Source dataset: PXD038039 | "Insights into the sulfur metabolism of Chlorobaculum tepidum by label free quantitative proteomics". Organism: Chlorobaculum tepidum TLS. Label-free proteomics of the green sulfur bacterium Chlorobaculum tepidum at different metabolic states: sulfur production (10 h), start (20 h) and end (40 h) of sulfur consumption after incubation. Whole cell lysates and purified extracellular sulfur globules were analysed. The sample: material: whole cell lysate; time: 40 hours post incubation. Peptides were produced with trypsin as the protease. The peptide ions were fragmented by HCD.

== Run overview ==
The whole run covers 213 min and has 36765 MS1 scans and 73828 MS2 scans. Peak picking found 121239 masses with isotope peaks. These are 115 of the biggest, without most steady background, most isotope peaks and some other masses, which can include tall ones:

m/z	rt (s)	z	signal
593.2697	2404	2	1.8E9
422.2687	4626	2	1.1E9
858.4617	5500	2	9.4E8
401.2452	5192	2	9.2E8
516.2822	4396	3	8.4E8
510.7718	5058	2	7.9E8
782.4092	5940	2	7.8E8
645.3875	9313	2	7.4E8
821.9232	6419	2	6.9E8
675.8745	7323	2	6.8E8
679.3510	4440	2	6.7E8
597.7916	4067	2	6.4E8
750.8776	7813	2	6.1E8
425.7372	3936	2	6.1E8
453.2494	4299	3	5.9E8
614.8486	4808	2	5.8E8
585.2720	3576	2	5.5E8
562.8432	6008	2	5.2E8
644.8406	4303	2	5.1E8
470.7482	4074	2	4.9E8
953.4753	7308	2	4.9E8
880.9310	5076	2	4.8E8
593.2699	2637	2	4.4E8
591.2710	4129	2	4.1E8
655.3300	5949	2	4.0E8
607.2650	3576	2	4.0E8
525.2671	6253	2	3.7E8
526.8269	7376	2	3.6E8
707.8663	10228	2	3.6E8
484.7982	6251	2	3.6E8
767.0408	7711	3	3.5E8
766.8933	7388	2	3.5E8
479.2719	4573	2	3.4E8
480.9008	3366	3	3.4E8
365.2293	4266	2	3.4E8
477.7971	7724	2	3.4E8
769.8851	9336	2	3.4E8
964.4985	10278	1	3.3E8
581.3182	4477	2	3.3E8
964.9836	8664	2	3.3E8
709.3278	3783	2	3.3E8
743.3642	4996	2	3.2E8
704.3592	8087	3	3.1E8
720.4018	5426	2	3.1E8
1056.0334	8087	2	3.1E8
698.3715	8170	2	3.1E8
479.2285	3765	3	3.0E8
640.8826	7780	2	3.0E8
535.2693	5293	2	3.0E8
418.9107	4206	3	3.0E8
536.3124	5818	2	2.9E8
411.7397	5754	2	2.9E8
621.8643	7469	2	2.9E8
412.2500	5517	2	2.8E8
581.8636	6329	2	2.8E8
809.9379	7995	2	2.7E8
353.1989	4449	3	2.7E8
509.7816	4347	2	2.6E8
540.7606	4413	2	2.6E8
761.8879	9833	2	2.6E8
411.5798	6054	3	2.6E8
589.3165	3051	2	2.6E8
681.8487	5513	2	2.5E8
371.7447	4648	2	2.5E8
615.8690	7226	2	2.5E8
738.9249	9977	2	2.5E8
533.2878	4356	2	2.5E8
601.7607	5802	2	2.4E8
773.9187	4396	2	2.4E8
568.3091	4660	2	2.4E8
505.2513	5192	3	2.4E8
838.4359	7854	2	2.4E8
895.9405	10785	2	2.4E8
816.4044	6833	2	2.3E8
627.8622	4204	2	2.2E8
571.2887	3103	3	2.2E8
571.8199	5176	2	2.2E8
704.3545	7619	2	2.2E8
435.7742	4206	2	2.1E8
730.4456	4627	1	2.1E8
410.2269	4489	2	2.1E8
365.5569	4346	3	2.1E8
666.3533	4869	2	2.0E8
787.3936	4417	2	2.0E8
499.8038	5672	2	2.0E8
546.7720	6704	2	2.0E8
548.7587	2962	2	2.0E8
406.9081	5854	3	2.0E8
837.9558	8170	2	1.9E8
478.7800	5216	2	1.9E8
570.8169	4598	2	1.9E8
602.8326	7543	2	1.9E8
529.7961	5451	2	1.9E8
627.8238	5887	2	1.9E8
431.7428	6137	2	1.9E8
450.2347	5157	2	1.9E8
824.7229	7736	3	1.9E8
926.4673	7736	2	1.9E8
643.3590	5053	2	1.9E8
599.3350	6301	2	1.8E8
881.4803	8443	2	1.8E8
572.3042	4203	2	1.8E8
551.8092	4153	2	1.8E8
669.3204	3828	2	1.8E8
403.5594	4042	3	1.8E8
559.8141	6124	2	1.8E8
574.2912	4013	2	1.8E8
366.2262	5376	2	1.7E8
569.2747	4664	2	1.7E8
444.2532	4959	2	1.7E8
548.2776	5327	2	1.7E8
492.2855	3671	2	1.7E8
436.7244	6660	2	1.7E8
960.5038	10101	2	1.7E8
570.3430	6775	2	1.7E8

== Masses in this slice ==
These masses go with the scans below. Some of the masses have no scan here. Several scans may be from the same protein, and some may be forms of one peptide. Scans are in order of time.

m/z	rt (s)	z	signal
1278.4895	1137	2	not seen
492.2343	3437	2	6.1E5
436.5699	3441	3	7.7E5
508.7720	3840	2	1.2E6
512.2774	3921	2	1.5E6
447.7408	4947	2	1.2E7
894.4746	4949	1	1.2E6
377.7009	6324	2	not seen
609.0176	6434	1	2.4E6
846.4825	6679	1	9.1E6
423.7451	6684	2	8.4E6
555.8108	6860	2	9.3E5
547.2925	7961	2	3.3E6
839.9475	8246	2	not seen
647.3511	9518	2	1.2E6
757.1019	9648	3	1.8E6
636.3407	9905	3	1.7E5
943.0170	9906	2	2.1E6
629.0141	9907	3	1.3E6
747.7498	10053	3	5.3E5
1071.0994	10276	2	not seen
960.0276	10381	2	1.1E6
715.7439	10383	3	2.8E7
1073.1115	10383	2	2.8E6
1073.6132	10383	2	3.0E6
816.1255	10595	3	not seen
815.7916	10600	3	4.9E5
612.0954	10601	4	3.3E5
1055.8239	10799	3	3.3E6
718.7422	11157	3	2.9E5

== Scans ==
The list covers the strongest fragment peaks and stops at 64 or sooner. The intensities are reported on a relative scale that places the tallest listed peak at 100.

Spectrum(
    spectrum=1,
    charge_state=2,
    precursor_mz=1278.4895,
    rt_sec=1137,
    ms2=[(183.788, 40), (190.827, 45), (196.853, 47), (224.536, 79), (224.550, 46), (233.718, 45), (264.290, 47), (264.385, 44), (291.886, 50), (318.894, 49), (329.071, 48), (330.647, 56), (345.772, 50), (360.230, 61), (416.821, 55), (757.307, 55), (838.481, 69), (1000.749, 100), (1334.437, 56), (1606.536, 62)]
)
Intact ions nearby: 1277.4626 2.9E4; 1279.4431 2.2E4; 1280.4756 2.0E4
Explained peaks: no assignments
Likeliest peptide: none found

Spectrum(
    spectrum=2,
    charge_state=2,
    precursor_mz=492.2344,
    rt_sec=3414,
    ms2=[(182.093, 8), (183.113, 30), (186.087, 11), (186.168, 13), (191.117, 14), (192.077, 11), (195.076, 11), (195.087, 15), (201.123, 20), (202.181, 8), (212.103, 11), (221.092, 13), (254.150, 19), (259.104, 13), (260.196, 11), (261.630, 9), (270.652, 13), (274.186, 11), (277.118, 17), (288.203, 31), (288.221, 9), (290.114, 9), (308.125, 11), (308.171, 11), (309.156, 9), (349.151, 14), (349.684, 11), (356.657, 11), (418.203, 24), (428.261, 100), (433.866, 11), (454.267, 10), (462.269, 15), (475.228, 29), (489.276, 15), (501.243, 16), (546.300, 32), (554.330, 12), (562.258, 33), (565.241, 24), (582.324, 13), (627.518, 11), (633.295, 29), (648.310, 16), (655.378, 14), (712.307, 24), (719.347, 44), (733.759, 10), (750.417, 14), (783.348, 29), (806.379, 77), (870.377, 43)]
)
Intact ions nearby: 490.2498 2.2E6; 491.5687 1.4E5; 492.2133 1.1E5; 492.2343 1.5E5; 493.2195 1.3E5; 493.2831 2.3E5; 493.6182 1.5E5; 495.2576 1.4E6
Explained peaks:
- 418.203: y3 +QDR
- 565.241: y4 +M[Oxidation]
- 712.307: y5 +F
- 356.657: y5(2+)
- 783.348: y6 +A
- 870.377: y7 +S
- 201.123: b2 +IS
- 501.243: y4-64
- 648.310: y5-64
- 719.347: y6-64
- 806.379: y7-64
- 183.113: b2-18
- 254.150: b3-18
Likeliest peptide: ISAFM[Oxidation]QDR, 99%
Protein: NADH-quinone oxidoreductase subunit H (nuoH, Q8KEB9)

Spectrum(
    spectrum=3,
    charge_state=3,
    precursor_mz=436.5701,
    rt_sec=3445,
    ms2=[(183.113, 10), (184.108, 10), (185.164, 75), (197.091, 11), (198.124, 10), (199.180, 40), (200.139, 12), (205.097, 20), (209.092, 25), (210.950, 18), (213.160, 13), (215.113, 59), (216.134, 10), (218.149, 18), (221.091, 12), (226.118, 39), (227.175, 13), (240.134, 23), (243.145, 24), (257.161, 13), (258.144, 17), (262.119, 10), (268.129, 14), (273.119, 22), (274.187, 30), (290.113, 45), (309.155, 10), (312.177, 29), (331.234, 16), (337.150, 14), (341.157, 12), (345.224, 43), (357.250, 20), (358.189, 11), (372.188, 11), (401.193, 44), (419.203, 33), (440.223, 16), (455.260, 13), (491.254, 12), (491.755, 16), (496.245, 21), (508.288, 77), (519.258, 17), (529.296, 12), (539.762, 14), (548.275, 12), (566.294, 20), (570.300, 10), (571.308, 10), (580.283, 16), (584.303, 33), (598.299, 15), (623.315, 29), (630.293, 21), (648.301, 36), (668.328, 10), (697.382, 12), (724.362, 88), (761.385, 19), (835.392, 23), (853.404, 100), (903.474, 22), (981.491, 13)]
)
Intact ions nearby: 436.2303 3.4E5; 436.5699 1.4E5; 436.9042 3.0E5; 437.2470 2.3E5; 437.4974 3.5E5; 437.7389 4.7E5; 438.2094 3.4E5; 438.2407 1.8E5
Explained peaks:
- 274.187: y2 +VR
- 345.224: y3 +A
- 508.288: y4 +Y
- 623.315: y5 +D
- 724.362: y6 +T
- 853.404: y7 +E
- 981.491: y8 +K
- 491.254: y8(2+)
- 548.275: y9(2+) +N
- 213.160: b2 +VL
- 257.161: y2-17
- 835.392: y7-18
- 539.762: y9-17(2+)
- 185.164: a2
- 372.188: internal-NKE
Likeliest peptide: VLNKETDYAVR, 99%
Protein: Rrf2 family protein (CT1702, Q8KBT1)

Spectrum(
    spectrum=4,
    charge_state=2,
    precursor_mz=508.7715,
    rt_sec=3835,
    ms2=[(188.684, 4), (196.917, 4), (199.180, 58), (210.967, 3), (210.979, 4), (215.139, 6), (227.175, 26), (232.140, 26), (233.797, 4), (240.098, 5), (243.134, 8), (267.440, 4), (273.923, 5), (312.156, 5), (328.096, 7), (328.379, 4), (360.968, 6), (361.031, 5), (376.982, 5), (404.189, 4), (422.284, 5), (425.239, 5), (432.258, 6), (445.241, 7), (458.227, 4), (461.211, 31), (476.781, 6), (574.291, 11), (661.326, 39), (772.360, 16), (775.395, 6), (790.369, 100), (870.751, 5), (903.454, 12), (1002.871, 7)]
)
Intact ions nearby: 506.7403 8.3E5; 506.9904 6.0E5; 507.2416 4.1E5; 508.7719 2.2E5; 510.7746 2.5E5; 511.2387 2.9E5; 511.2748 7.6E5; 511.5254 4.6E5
Explained peaks:
- 232.140: y2 +GR
- 404.189: y4 +GN[Deamidated]
- 461.211: y5 +G
- 574.291: y6 +L
- 661.326: y7 +S
- 790.369: y8 +E
- 903.454: y9 +I
- 227.175: b2 +II
- 772.360: y8-18
- 425.239: b4-18
- 199.180: a2
- 215.139: internal-IE-28
- 243.134: internal-IE
Likeliest peptide: IIESLGGN[Deamidated]GR, 98%
Protein: Transcriptional regulator, AsnC family (CT1412, Q8KCK3)

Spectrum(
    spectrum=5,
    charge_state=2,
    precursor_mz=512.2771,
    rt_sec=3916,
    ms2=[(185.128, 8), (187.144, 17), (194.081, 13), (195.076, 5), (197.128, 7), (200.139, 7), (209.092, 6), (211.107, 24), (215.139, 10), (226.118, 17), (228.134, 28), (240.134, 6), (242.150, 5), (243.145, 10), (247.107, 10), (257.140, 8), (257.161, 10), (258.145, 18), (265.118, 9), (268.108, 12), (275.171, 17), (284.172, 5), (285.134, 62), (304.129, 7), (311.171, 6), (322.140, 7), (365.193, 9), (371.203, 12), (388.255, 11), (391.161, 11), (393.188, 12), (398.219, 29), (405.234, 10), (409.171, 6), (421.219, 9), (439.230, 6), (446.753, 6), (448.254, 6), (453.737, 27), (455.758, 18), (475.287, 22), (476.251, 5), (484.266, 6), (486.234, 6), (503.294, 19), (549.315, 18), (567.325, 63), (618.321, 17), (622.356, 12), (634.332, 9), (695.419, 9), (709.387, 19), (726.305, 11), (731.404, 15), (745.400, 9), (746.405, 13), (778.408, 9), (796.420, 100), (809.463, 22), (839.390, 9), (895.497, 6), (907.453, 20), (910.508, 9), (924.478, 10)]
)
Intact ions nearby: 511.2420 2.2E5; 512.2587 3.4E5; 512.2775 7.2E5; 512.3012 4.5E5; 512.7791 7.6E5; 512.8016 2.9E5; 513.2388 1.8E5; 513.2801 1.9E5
Explained peaks:
- 275.171: y2 +QK
- 388.255: y3 +L
- 475.287: y4 +S
- 622.356: y5 +F
- 709.387: y6 +S
- 796.420: y7 +S
- 924.478: y8 +Q
- 228.134: b2 +VQ
- 257.161: y2-18
- 258.145: y2-17
- 778.408: y7-18
- 907.453: y8-17
- 453.737: y8-18(2+)
- 211.107: b2-17
- 200.139: a2
- 304.129: internal-SSF-18
- 322.140: internal-SSF
- 409.171: internal-SSFS
- 476.251: internal-FSLQ
Likeliest peptide: VQSSFSLQK, 99%
Protein: ABC transporter permease (CT1102, Q8KDF0)

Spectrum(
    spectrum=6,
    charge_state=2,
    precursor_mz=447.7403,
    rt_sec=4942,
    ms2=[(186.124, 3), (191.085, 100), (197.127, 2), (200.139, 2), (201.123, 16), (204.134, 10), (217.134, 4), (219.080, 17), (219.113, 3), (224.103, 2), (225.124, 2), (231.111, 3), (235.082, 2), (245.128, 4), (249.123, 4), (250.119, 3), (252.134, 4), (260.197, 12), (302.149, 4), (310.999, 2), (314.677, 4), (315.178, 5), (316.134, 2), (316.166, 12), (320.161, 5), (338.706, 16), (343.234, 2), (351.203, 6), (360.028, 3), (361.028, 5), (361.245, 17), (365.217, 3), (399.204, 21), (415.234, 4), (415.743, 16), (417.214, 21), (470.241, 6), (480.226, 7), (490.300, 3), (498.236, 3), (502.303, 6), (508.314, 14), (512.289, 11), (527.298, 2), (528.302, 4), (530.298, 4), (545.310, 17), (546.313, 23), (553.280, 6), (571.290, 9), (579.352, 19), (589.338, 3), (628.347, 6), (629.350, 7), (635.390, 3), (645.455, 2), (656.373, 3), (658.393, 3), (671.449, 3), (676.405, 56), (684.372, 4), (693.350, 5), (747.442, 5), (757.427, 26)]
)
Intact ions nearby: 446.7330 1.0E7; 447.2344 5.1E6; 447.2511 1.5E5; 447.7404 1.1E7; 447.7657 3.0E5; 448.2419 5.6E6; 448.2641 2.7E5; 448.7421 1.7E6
Explained peaks:
- 260.197: y2 +LK
- 361.245: y3 +T
- 508.314: y4 +F
- 579.352: y5 +A
- 676.405: y6 +P
- 338.706: y6(2+)
- 747.442: y7 +A
- 219.080: b2 +M[Oxidation]A
- 316.134: b3 +P
- 343.234: y3-18
- 490.300: y4-18
- 658.393: y6-18
- 365.217: y7-18(2+)
- 252.134: b3-64
- 470.241: b5-64
- 571.290: b6-64
- 684.372: b7-64
- 191.085: a2
- 415.743: parent-64(2+)
- 219.113: internal-AF
- 231.111: internal-FT-18
- 249.123: internal-FT
- 302.149: internal-AFT-18
- 316.166: internal-PAF
- 320.161: internal-AFT
- 417.214: internal-PAFT
- 530.298: internal-PAFTL
Likeliest peptide: M[Oxidation]APAFTLK, 99%
Protein: Thiol:disulfide interchange protein, thioredoxin family (CT1023, Q8KDM3)

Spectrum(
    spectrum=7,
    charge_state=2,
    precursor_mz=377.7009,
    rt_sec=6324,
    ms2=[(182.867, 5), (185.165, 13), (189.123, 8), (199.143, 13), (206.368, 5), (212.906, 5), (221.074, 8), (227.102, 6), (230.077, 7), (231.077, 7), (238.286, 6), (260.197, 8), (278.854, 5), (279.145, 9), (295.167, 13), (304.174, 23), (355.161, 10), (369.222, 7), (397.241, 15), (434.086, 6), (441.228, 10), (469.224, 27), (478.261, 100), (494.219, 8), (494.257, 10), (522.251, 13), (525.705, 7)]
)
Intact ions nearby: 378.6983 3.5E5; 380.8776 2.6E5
Explained peaks: no assignments
Likeliest peptide: no confident match

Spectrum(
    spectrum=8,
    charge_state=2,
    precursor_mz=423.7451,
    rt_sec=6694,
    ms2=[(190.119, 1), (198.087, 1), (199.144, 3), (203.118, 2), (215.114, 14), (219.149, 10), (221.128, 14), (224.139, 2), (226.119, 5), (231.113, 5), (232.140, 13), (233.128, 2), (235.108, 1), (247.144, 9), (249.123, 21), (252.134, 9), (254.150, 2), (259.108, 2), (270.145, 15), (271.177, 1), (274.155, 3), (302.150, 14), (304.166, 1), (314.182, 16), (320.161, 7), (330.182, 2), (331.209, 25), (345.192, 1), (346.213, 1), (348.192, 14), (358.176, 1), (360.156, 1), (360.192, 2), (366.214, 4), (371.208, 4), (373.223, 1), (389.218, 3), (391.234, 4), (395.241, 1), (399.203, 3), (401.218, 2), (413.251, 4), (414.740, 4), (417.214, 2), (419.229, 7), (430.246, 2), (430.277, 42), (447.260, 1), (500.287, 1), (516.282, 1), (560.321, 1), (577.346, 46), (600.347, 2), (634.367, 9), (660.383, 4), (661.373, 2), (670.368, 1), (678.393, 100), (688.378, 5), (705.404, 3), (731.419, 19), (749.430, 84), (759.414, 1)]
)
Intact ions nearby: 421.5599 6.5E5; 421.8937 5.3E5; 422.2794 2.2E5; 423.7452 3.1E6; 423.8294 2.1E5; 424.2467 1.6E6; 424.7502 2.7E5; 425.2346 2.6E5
Explained peaks:
- 232.140: y2 +GR
- 331.209: y3 +V
- 430.277: y4 +V
- 577.346: y5 +F
- 678.393: y6 +T
- 749.430: y7 +A
- 270.145: b3 +PAT
- 417.214: b4 +F
- 516.282: b5 +V
- 215.114: y2-17
- 314.182: y3-17
- 413.251: y4-17
- 560.321: y5-17
- 660.383: y6-18
- 661.373: y6-17
- 731.419: y7-18
- 366.214: y7-18(2+)
- 252.134: b3-18
- 399.203: b4-18
- 389.218: a4
- 414.740: parent-18(2+)
- 199.144: internal-VV
- 219.149: internal-FV-28
- 221.128: internal-TF-28
- 231.113: internal-TF-18
- 247.144: internal-FV
- 249.123: internal-TF
- 302.150: internal-ATF-18
- 320.161: internal-ATF
- 330.182: internal-TFV-18
- 346.213: internal-FVV
- 348.192: internal-TFV
- 419.229: internal-ATFV
- 447.260: internal-TFVV
Likeliest peptide: PATFVVGR, 99%
Protein: Thiol:disulfide interchange protein, thioredoxin family (CT1023, Q8KDM3)

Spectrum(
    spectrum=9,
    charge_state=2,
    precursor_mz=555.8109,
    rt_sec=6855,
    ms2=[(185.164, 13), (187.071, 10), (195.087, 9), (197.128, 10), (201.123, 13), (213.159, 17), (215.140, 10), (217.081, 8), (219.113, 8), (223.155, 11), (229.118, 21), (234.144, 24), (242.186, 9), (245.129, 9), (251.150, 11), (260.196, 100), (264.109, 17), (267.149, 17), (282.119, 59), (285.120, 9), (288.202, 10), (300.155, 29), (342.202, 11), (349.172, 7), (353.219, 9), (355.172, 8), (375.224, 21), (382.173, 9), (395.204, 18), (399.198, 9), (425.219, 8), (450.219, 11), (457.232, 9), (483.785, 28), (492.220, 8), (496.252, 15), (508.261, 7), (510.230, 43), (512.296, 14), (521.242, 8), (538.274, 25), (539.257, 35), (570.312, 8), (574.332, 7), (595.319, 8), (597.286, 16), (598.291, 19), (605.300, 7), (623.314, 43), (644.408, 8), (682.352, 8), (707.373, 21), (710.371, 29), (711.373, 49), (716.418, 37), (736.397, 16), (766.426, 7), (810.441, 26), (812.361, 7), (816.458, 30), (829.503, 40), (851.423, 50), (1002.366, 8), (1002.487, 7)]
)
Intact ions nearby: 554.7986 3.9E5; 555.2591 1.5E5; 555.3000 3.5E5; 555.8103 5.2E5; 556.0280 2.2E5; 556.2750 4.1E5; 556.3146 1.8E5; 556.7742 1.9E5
Explained peaks:
- 260.196: y2 +LK
- 375.224: y3 +D
- 716.418: y6 +DLI
- 829.503: y7 +L
- 483.785: y8(2+) +H
- 512.296: y9(2+) +G
- 282.119: b3 +SGH
- 395.204: b4 +L
- 510.230: b5 +D
- 623.314: b6 +L
- 736.397: b7 +I
- 851.423: b8 +D
- 242.186: y2-18
- 264.109: b3-18
- 492.220: b5-18
- 605.300: b6-18
- 595.319: a6
- 195.087: internal-GH
- 201.123: internal-LD-28
- 223.155: internal-HL-28
- 229.118: internal-LD
- 251.150: internal-HL
- 342.202: internal-LDL
- 457.232: internal-DLID
Likeliest peptide: SGHLDLIDLK, 99%
Protein: Transcriptional regulator, AsnC family (CT1412, Q8KCK3)
Probable co-eluting peptide: ADLVLFTDSK, charge 2, m/z 554.80; its peaks: b2 187.071, y2 234.144, b3 300.155, y3 349.172, y4 450.219, y5 597.286, y6 710.371

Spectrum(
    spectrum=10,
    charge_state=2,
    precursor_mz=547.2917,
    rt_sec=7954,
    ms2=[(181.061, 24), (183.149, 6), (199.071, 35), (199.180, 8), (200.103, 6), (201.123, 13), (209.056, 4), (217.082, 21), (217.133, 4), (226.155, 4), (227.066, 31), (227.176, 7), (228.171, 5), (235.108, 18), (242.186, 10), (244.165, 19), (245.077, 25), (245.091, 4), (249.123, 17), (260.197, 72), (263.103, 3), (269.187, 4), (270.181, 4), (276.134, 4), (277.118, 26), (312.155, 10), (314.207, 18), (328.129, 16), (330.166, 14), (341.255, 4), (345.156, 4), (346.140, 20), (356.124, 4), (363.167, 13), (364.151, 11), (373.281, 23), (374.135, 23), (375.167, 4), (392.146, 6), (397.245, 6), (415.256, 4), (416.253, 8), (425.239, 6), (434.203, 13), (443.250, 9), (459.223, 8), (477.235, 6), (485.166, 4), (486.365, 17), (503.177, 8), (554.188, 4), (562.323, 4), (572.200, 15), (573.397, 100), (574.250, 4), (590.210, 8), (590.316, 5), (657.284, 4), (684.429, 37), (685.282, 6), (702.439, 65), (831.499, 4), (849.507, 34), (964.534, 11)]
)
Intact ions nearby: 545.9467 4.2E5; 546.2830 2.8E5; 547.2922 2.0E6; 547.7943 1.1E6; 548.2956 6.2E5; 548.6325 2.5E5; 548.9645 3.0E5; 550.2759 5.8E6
Explained peaks:
- 260.197: y2 +LK
- 373.281: y3 +I
- 486.365: y4 +L
- 573.397: y5 +S
- 702.439: y6 +E
- 849.507: y7 +F
- 964.534: y8 +D
- 245.077: b2 +ED
- 392.146: b3 +F
- 242.186: y2-18
- 684.429: y6-18
- 831.499: y7-18
- 416.253: y7-18(2+)
- 227.066: b2-18
- 374.135: b3-18
- 503.177: b4-18
- 590.210: b5-18
- 217.082: a2
- 364.151: a3
- 199.180: internal-LI-28
- 201.123: internal-SL
- 227.176: internal-LI
- 235.108: internal-DF-28
- 249.123: internal-FE-28
- 263.103: internal-DF
- 277.118: internal-FE
- 312.155: internal-ESL-18
- 314.207: internal-SLI
- 330.166: internal-ESL
- 443.250: internal-ESLI
- 477.235: internal-FESL
Likeliest peptide: EDFESLILK, 99%
Protein: Thiol:disulfide interchange protein, thioredoxin family (CT1023, Q8KDM3)

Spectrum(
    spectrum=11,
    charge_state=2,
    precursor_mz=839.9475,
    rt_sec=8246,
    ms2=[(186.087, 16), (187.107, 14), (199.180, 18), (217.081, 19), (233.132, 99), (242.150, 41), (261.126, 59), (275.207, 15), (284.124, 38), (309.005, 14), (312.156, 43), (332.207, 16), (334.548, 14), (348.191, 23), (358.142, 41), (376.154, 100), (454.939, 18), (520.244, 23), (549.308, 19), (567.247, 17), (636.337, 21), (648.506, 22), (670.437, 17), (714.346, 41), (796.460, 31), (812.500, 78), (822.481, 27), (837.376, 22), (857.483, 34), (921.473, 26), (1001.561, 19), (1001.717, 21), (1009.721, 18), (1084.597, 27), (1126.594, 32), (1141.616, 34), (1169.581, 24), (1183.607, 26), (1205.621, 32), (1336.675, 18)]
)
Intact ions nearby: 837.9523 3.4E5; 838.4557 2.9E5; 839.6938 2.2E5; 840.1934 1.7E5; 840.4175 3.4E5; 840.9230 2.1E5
Explained peaks: no assignments
Likeliest peptide: unidentified
A peptide near this m/z would explain some peaks: M[Oxidation]IDVGGGIGDISAAM[Oxidation]LK, charge 2, m/z 840.42; its peaks: b2 261.126, b3 376.154, y5 549.308, y6 636.337, y9 921.473, y13 1205.621

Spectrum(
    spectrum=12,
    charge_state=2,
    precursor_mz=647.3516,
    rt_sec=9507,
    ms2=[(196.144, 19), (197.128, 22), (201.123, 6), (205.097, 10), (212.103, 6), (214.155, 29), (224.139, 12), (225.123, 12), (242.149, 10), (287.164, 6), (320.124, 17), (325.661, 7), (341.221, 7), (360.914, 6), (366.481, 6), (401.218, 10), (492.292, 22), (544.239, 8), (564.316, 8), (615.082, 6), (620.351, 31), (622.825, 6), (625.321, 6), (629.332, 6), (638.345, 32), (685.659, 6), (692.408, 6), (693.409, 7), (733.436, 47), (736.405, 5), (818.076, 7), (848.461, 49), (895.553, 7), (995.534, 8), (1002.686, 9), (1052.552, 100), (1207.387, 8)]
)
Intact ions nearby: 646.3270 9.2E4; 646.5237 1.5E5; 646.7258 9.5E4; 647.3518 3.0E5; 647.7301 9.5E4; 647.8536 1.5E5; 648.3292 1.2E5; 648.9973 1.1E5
Explained peaks:
- 492.292: y4
- 620.351: y5 +Q
- 733.436: y6 +I
- 848.461: y7 +D
- 995.534: y8 +F
- 1052.552: y9 +G
- 242.149: b2 +QL
- 224.139: b2-18
- 225.123: b2-17
- 544.239: b5-17
- 214.155: a2
- 638.345: parent-18(2+)
- 205.097: internal-GF
- 320.124: internal-GFD
Likeliest peptide: QLGFDIQAFVR, 99%
Protein: Transcriptional regulator, AsnC family (CT1412, Q8KCK3)

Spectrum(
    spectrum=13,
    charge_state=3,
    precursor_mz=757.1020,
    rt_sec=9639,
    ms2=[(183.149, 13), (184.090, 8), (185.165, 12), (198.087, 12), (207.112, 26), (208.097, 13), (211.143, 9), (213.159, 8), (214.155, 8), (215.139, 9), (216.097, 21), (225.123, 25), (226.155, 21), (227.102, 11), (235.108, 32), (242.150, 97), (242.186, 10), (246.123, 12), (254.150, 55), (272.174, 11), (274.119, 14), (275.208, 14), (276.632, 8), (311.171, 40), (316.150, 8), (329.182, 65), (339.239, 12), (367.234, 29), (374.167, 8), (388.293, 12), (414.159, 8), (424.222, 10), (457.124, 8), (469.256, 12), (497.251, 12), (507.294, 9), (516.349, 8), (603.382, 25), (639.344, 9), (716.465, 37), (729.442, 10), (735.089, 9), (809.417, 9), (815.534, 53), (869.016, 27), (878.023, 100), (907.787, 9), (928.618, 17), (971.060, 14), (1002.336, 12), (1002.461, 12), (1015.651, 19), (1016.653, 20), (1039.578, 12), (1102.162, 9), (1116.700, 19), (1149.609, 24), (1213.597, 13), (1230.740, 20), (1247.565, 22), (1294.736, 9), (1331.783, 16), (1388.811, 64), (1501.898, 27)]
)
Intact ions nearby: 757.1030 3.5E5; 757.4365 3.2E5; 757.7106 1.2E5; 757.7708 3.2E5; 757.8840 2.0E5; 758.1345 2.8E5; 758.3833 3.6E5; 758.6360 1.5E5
Explained peaks:
- 275.208: y2 +KK
- 388.293: y3 +L
- 516.349: y4 +Q
- 603.382: y5 +S
- 716.465: y6 +L
- 815.534: y7 +V
- 928.618: y8 +I
- 1015.651: y9 +S
- 1116.700: y10 +T
- 1230.740: y11 +N
- 1331.783: y12 +T
- 1388.811: y13 +G
- 1501.898: y14 +L
- 878.023: y17(2+) +PGV
- 971.060: y18(2+) +W
- 242.150: b2 +IQ
- 329.182: b3 +S
- 869.016: y17-18(2+)
- 225.123: b2-17
- 311.171: b3-18
- 497.251: b4-18
- 214.155: a2
- 185.165: internal-VL-28
- 198.087: internal-QS-18
- 213.159: internal-VL
- 216.097: internal-QS
- 242.186: internal-LK
- 246.123: internal-SW-28
- 254.150: internal-PGV
- 274.119: internal-SW
- 367.234: internal-PGVL
- 374.167: internal-GTNT
- 1016.653: y9 M+1
Likeliest peptide: IQSWPGVLGTNTSIVLSQLKK, 99%
Protein: Transcriptional regulator, AsnC family (CT1412, Q8KCK3)

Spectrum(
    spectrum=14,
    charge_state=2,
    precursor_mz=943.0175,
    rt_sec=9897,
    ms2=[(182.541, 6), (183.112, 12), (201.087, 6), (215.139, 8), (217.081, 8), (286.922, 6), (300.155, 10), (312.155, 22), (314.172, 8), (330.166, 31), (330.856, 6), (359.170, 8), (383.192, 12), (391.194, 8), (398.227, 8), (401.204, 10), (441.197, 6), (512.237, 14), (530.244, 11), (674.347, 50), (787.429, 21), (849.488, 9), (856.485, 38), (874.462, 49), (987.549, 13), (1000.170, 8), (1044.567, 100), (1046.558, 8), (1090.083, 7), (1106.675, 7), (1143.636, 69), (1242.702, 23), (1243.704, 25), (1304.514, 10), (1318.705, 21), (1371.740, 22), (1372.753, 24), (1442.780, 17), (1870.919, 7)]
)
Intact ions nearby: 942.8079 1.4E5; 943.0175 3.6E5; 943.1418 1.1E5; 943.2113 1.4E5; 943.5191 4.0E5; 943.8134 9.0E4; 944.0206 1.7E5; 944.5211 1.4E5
Explained peaks:
- 391.194: y3 +SER
- 674.347: y6 +PSV
- 787.429: y7 +I
- 874.462: y8 +S
- 987.549: y9 +L
- 1044.567: y10 +G
- 1143.636: y11 +V
- 1242.702: y12 +V
- 1371.740: y13 +E
- 1442.780: y14 +A
- 330.166: b3 +LSE
- 183.112: b2-18
- 312.155: b3-18
- 201.087: internal-AE
- 217.081: internal-SE
- 300.155: internal-AEV
- 314.172: internal-ELA
- 401.204: internal-SELA
- 1243.704: y12 M+1
- 1372.753: y13 M+1
Likeliest peptide: LSELAEVVGLSIPSVSER, 99%
Protein: Transcriptional regulator, AsnC family (CT1412, Q8KCK3)

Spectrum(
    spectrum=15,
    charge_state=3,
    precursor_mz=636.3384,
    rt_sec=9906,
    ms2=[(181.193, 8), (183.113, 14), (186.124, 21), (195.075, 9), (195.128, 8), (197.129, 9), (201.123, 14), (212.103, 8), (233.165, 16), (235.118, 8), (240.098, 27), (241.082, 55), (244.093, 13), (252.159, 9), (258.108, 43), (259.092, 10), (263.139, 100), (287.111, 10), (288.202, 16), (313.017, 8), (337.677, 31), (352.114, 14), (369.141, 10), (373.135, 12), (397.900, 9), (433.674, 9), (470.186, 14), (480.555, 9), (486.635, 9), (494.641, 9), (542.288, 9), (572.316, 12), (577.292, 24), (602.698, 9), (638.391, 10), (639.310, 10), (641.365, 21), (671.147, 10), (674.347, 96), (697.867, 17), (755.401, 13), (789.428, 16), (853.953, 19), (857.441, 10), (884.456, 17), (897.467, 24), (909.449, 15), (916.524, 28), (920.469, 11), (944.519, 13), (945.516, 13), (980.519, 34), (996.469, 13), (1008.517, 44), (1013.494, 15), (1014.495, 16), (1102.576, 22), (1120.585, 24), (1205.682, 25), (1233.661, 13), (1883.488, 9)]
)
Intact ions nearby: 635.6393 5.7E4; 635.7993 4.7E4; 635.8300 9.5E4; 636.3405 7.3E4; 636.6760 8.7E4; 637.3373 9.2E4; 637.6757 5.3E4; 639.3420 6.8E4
Explained peaks:
- 577.292: y5
- 674.347: y6 +P
- 337.677: y6(2+)
- 572.316: y11(2+)
- 789.428: y15(2+)
- 853.953: y16(2+) +E
- 897.467: y17(2+) +S
- 201.123: b2 +LS
- 920.469: b9
- 1120.585: b11 +LS
- 1233.661: b12 +I
- 857.441: y8-17
- 183.113: b2-18
- 1102.576: b11-18
- 1205.682: a12
Likeliest peptide: LSELAEVVGLSIPSVSER, carrying a sodium ion in place of a proton (+21.982 Da) at an undetermined site, 40% / other, 60%
Protein: Transcriptional regulator, AsnC family (CT1412, Q8KCK3), if the peptide is right

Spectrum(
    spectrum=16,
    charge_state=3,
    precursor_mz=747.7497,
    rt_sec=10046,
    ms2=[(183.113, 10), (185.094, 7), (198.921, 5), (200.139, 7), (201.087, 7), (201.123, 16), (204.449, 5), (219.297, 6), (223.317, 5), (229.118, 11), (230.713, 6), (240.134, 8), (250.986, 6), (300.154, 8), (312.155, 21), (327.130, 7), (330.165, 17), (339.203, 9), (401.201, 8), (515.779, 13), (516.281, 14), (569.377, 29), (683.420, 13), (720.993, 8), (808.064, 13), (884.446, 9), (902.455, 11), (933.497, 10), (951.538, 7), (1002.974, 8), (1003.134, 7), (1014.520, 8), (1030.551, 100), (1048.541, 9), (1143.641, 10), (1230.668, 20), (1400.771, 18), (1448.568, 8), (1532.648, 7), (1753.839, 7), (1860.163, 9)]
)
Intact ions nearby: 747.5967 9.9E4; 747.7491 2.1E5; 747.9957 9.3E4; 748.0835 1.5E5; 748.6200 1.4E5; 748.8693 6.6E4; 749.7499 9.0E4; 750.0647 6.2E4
Against scan 14, the neutral mass is about 356.21 Da heavier. Shared peaks include that scan's b3. Shifted by that mass: scan 14's y6 to 1030.551 (y9 here), y7 to 1143.641 (y10 here), y8 to 1230.668 (y11 here), y10 to 1400.771 (y13 here).
Explained peaks:
- 933.497: y8
- 1030.551: y9 +P
- 515.779: y9(2+)
- 1143.641: y10 +I
- 1230.668: y11 +S
- 1400.771: y13 +GL
- 201.123: b2 +LS
- 330.165: b3 +E
- 183.113: b2-18
- 312.155: b3-18
- 185.094: internal-PS
- 201.087: internal-AE
- 229.118: internal-EV
- 300.154: internal-AEV
- 401.201: internal-SELA
- 516.281: y9(2+) M+1
Likeliest peptide: LSELAEVVGLSIPSVSERLDK, 90%
Protein: Transcriptional regulator, AsnC family (CT1412, Q8KCK3)

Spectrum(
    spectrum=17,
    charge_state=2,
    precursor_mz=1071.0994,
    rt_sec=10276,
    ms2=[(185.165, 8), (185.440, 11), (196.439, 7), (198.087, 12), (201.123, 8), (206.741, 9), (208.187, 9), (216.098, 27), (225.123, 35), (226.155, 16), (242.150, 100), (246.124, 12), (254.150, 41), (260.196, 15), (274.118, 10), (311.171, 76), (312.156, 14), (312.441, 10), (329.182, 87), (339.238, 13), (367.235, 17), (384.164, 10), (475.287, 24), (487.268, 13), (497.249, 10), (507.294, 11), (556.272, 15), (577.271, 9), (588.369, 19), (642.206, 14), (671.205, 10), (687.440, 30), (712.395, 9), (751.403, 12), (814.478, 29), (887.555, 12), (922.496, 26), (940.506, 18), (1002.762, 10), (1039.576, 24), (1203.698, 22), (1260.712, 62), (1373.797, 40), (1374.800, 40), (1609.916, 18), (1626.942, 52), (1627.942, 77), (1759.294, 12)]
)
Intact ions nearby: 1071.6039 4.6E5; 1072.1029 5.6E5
Relative to scan 13, this peptide measures about 128.10 Da lighter. The peaks in common include that scan's b2 and b3. Shifted by that mass: scan 13's y3 to 260.196 (y2 here), y5 to 475.287 (y4 here), y6 to 588.369 (y5 here), y7 to 687.440 (y6 here), y9 to 887.555 (y8 here).
Explained peaks:
- 260.196: y2 +LK
- 475.287: y4 +SQ
- 588.369: y5 +L
- 687.440: y6 +V
- 887.555: y8 +SI
- 1203.698: y11 +TNT
- 1260.712: y12 +G
- 1373.797: y13 +L
- 1626.942: y16 +PGV
- 242.150: b2 +IQ
- 329.182: b3 +S
- 1609.916: y16-17
- 225.123: b2-17
- 311.171: b3-18
- 312.156: b3-17
- 497.249: b4-18
- 198.087: internal-QS-18
- 201.123: internal-SI
- 216.098: internal-QS
- 246.124: internal-SW-28
- 254.150: internal-PGV
- 274.118: internal-SW
- 367.235: internal-PGVL
- 1374.800: y13 M+1
- 1627.942: y16 M+1
Likeliest peptide: IQSWPGVLGTNTSIVLSQLK, 99%
Protein: Transcriptional regulator, AsnC family (CT1412, Q8KCK3)

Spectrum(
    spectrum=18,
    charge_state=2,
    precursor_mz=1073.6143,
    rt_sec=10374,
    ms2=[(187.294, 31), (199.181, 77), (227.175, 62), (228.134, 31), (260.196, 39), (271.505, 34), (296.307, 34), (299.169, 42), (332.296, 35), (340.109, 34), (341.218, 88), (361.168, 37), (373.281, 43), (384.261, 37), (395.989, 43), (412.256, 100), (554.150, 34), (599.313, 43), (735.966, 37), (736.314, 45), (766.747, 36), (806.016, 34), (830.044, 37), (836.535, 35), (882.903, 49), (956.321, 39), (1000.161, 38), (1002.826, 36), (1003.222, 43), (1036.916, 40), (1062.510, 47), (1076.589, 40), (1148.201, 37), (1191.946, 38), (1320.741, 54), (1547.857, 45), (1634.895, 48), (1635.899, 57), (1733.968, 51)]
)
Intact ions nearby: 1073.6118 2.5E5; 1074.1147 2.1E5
Explained peaks:
- 260.196: y2 +LK
- 373.281: y3 +I
- 1320.741: y11
- 1547.857: y14 +GGL
- 1634.895: y15 +S
- 1733.968: y16 +V
- 227.175: b2 +LI
- 341.218: b3 +N
- 412.256: b4 +A
- 199.181: a2
- 384.261: a4
- 228.134: internal-GGL
- 299.169: internal-INA
- 1635.899: y15 M+1
Likeliest peptide: LINAVSGGLVKEDFESLILK via the M+1 peak, 90%
Protein: Thiol:disulfide interchange protein, thioredoxin family (CT1023, Q8KDM3)

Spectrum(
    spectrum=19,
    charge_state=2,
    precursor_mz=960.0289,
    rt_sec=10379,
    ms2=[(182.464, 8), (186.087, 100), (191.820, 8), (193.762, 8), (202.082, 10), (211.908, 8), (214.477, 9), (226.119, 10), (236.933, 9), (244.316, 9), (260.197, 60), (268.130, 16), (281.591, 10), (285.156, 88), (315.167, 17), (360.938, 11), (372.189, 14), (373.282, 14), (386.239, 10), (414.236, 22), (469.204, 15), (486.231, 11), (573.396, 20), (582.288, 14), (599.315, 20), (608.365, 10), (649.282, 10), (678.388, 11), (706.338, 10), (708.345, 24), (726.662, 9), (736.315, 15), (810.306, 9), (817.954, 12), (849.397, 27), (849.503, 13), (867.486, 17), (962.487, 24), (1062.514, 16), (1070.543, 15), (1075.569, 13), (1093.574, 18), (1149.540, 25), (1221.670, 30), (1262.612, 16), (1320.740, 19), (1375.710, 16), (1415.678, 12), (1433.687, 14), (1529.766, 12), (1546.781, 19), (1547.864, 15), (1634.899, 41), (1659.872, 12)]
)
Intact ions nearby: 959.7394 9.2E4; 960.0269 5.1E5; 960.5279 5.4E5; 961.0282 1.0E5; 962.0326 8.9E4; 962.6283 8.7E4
Against scan 10, the neutral mass is about 825.47 Da heavier. Shared peaks include scan 10's y2, y3, y5 and y7. Moved by the same mass: that scan's b2 to 1070.543 (b11 here).
Explained peaks:
- 260.197: y2 +LK
- 373.282: y3 +I
- 573.396: y5 +SL
- 849.503: y7 +FE
- 1093.574: y9 +ED
- 1221.670: y10 +K
- 1320.740: y11 +V
- 1547.864: y14 +GGL
- 1634.899: y15 +S
- 817.954: y15(2+)
- 867.486: y16(2+) +V
- 186.087: b2 +NA
- 285.156: b3 +V
- 372.189: b4 +S
- 486.231: b6 +GG
- 599.315: b7 +L
- 1070.543: b11
- 1433.687: b14 +FES
- 1546.781: b15 +L
- 1659.872: b16 +I
- 1075.569: y9-18
- 268.130: b3-17
- 469.204: b6-17
- 582.288: b7-17
- 1415.678: b14-18
- 708.345: b14-18(2+)
- 202.082: internal-SGG
- 315.167: internal-AVSG
Likeliest peptide: NAVSGGLVKEDFESLILK, 99%
Protein: Thiol:disulfide interchange protein, thioredoxin family (CT1023, Q8KDM3)

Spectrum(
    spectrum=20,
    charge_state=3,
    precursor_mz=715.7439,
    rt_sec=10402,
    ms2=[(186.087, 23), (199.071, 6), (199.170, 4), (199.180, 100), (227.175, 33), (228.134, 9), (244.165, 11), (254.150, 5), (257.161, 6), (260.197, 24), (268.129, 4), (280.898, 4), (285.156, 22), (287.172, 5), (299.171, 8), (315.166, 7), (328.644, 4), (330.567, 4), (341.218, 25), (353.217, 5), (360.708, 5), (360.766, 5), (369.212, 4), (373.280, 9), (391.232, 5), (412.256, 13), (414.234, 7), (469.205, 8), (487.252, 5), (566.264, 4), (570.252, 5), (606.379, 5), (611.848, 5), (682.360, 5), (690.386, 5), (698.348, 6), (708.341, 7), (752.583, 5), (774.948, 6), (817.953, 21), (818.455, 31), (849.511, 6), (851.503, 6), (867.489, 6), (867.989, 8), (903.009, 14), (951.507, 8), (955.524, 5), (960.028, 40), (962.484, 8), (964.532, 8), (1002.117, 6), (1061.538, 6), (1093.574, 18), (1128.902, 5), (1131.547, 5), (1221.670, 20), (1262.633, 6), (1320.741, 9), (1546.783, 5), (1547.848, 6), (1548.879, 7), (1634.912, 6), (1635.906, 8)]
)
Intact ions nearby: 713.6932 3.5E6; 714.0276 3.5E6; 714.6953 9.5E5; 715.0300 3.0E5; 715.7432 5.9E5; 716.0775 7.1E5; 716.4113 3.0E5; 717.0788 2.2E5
Compared with scan 19, the neutral mass is about 226.17 Da heavier. The two peak together, so the shorter may have broken off the longer in the ion source. Recurring here: scan 19's y3, y7, y9, y10, y11, y15, y15(2+) and y16(2+). Shifted by that mass: scan 19's b2 to 412.256 (b4 here).
Explained peaks:
- 260.197: y2 +LK
- 373.280: y3 +I
- 849.511: y7
- 964.532: y8 +D
- 1093.574: y9 +E
- 1221.670: y10 +K
- 1320.741: y11 +V
- 1634.912: y15
- 817.953: y15(2+)
- 867.489: y16(2+) +V
- 903.009: y17(2+) +A
- 960.028: y18(2+) +N
- 227.175: b2 +LI
- 341.218: b3 +N
- 412.256: b4 +A
- 951.507: y18-17(2+)
- 199.180: a2
- 186.087: internal-NA
- 228.134: internal-IN
- 285.156: internal-NAV
- 299.171: internal-INA
- 315.166: internal-AVSG
- 818.455: y15(2+) M+1
- 867.989: y16(2+) M+1
- 1635.906: y15 M+1
Likeliest peptide: LINAVSGGLVKEDFESLILK, 99%
Protein: Thiol:disulfide interchange protein, thioredoxin family (CT1023, Q8KDM3)

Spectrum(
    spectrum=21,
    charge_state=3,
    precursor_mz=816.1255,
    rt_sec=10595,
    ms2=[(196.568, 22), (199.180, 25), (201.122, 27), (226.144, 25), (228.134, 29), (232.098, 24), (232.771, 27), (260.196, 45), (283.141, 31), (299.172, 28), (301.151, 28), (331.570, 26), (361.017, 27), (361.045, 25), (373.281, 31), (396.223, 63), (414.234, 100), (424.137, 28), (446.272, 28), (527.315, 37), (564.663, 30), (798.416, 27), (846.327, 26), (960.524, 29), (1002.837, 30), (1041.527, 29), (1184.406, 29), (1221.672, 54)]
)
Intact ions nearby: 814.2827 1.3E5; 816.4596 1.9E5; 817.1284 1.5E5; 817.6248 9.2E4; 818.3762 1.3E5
Explained peaks:
- 260.196: y2 +LK
- 373.281: y3 +I
- 1221.672: y10
- 301.151: b3 +DGK
- 414.234: b4 +L
- 527.315: b5 +I
- 283.141: b3-18
- 396.223: b4-18
- 201.122: internal-SL
- 228.134: internal-IN
- 299.172: internal-INA
Likeliest peptide: DGKLINAVSGGLVKEDFESLILK via the M+1 peak, 90%
Protein: Thiol:disulfide interchange protein, thioredoxin family (CT1023, Q8KDM3)

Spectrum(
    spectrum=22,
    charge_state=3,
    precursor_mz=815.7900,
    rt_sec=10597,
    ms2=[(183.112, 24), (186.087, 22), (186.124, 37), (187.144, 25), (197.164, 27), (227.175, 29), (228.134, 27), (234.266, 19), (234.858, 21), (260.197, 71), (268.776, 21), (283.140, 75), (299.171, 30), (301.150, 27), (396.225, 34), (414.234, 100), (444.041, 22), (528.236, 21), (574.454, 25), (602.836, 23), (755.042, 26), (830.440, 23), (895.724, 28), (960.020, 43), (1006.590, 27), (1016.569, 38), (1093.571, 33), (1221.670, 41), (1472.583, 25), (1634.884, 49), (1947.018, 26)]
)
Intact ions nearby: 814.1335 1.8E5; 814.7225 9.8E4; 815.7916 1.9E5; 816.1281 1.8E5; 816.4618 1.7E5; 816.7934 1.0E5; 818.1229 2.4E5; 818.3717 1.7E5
Relative to scan 20, this peptide measures about 300.14 Da heavier. The peaks in common include scan 20's y2, y9, y10, y15 and y18(2+).
Explained peaks:
- 260.197: y2 +LK
- 187.144: y3(2+) +I
- 1093.571: y9
- 1221.670: y10 +K
- 1634.884: y15
- 960.020: y18(2+) +NAV
- 1016.569: y19(2+) +I
- 301.150: b3 +DGK
- 414.234: b4 +L
- 283.140: b3-18
- 396.225: b4-18
- 186.087: internal-NA
- 186.124: internal-GK
- 227.175: internal-LI
- 228.134: internal-IN
- 299.171: internal-INA
Likeliest peptide: DGKLINAVSGGLVKEDFESLILK, 90%
Protein: Thiol:disulfide interchange protein, thioredoxin family (CT1023, Q8KDM3)

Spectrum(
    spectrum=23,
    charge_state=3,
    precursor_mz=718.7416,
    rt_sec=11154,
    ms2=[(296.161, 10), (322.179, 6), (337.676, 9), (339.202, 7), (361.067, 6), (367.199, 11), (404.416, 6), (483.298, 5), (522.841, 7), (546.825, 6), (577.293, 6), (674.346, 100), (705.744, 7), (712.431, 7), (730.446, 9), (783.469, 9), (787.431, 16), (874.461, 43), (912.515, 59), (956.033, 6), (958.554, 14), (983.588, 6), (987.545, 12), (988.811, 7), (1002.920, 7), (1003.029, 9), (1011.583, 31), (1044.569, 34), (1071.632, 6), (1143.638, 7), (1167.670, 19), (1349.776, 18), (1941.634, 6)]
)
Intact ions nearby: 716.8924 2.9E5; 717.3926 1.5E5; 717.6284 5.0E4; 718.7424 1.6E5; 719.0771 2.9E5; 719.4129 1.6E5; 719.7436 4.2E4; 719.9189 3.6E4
Against scan 14, the neutral mass is about 269.18 Da heavier. Recurring here: that scan's y6, y7, y8, y9, y10 and y11.
Explained peaks:
- 577.293: y5
- 674.346: y6 +P
- 337.676: y6(2+)
- 787.431: y7 +I
- 874.461: y8 +S
- 987.545: y9 +L
- 1044.569: y10 +G
- 1143.638: y11 +V
- 712.431: b6
- 783.469: b7 +A
- 912.515: b8 +E
- 1011.583: b9 +V
- 1167.670: b11 +VG
- 546.825: b10-18(2+)
- 1349.776: b13-18
- 983.588: a9
Likeliest peptide: IRLSELAEVVGLSIPSVSER, 99%
Protein: Transcriptional regulator, AsnC family (CT1412, Q8KCK3)

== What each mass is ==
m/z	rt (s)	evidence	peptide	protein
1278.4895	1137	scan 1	unknown	-
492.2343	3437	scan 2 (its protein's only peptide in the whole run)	ISAFM[Oxidation]QDR	nuoH (rests on one peptide)
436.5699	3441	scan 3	VLNKETDYAVR	Rrf2 family protein (Q8KBT1)
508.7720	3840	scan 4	IIESLGGN[Deamidated]GR	Transcriptional regulator, AsnC family (Q8KCK3)
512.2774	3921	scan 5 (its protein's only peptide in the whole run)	VQSSFSLQK	ABC transporter permease (Q8KDF0) (rests on one peptide)
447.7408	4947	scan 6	M[Oxidation]APAFTLK	Thiol:disulfide interchange protein, thioredoxin family (Q8KDM3)
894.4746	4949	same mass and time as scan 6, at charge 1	M[Oxidation]APAFTLK	Thiol:disulfide interchange protein, thioredoxin family (Q8KDM3)
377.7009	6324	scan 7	unknown	-
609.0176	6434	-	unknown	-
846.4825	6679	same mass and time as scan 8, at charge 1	PATFVVGR	Thiol:disulfide interchange protein, thioredoxin family (Q8KDM3)
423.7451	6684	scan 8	PATFVVGR	Thiol:disulfide interchange protein, thioredoxin family (Q8KDM3)
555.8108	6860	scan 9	SGHLDLIDLK	Transcriptional regulator, AsnC family (Q8KCK3)
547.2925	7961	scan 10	EDFESLILK	Thiol:disulfide interchange protein, thioredoxin family (Q8KDM3)
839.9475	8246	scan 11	unknown	-
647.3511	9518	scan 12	QLGFDIQAFVR	Transcriptional regulator, AsnC family (Q8KCK3)
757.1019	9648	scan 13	IQSWPGVLGTNTSIVLSQLKK	Transcriptional regulator, AsnC family (Q8KCK3)
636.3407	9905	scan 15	LSELAEVVGLSIPSVSER plus a sodium ion in place of a proton (+21.982 Da), site not determined (only a guess)	Transcriptional regulator, AsnC family (Q8KCK3), if the peptide is right
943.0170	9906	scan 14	LSELAEVVGLSIPSVSER	Transcriptional regulator, AsnC family (Q8KCK3)
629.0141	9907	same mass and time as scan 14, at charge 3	LSELAEVVGLSIPSVSER	Transcriptional regulator, AsnC family (Q8KCK3)
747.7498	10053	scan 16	LSELAEVVGLSIPSVSERLDK	Transcriptional regulator, AsnC family (Q8KCK3)
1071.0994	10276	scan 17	IQSWPGVLGTNTSIVLSQLK	Transcriptional regulator, AsnC family (Q8KCK3)
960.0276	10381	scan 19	NAVSGGLVKEDFESLILK	Thiol:disulfide interchange protein, thioredoxin family (Q8KDM3)
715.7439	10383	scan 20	LINAVSGGLVKEDFESLILK	Thiol:disulfide interchange protein, thioredoxin family (Q8KDM3)
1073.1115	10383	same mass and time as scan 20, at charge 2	LINAVSGGLVKEDFESLILK	Thiol:disulfide interchange protein, thioredoxin family (Q8KDM3)
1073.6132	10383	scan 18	LINAVSGGLVKEDFESLILK via the M+1 peak	Thiol:disulfide interchange protein, thioredoxin family (Q8KDM3)
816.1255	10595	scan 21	DGKLINAVSGGLVKEDFESLILK via the M+1 peak	Thiol:disulfide interchange protein, thioredoxin family (Q8KDM3)
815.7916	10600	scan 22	DGKLINAVSGGLVKEDFESLILK	Thiol:disulfide interchange protein, thioredoxin family (Q8KDM3)
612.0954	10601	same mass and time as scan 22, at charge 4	DGKLINAVSGGLVKEDFESLILK	Thiol:disulfide interchange protein, thioredoxin family (Q8KDM3)
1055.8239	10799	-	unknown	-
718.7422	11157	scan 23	IRLSELAEVVGLSIPSVSER	Transcriptional regulator, AsnC family (Q8KCK3)

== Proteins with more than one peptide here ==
- Scans 4, 9, 12, 13, 14, 16, 17 and 23: 8 peptides of Transcriptional regulator, AsnC family (CT1412, Q8KCK3). These scans cover residues 2-44, 62-72 and 125-145 of its 174 residues. Scan 15 may belong here too.
- Scans 6, 8, 10, 18, 19, 20, 21 and 22: 6 peptides of Thiol:disulfide interchange protein, thioredoxin family (CT1023, Q8KDM3). These scans cover residues 41-48 and 147-177 of its 185 residues.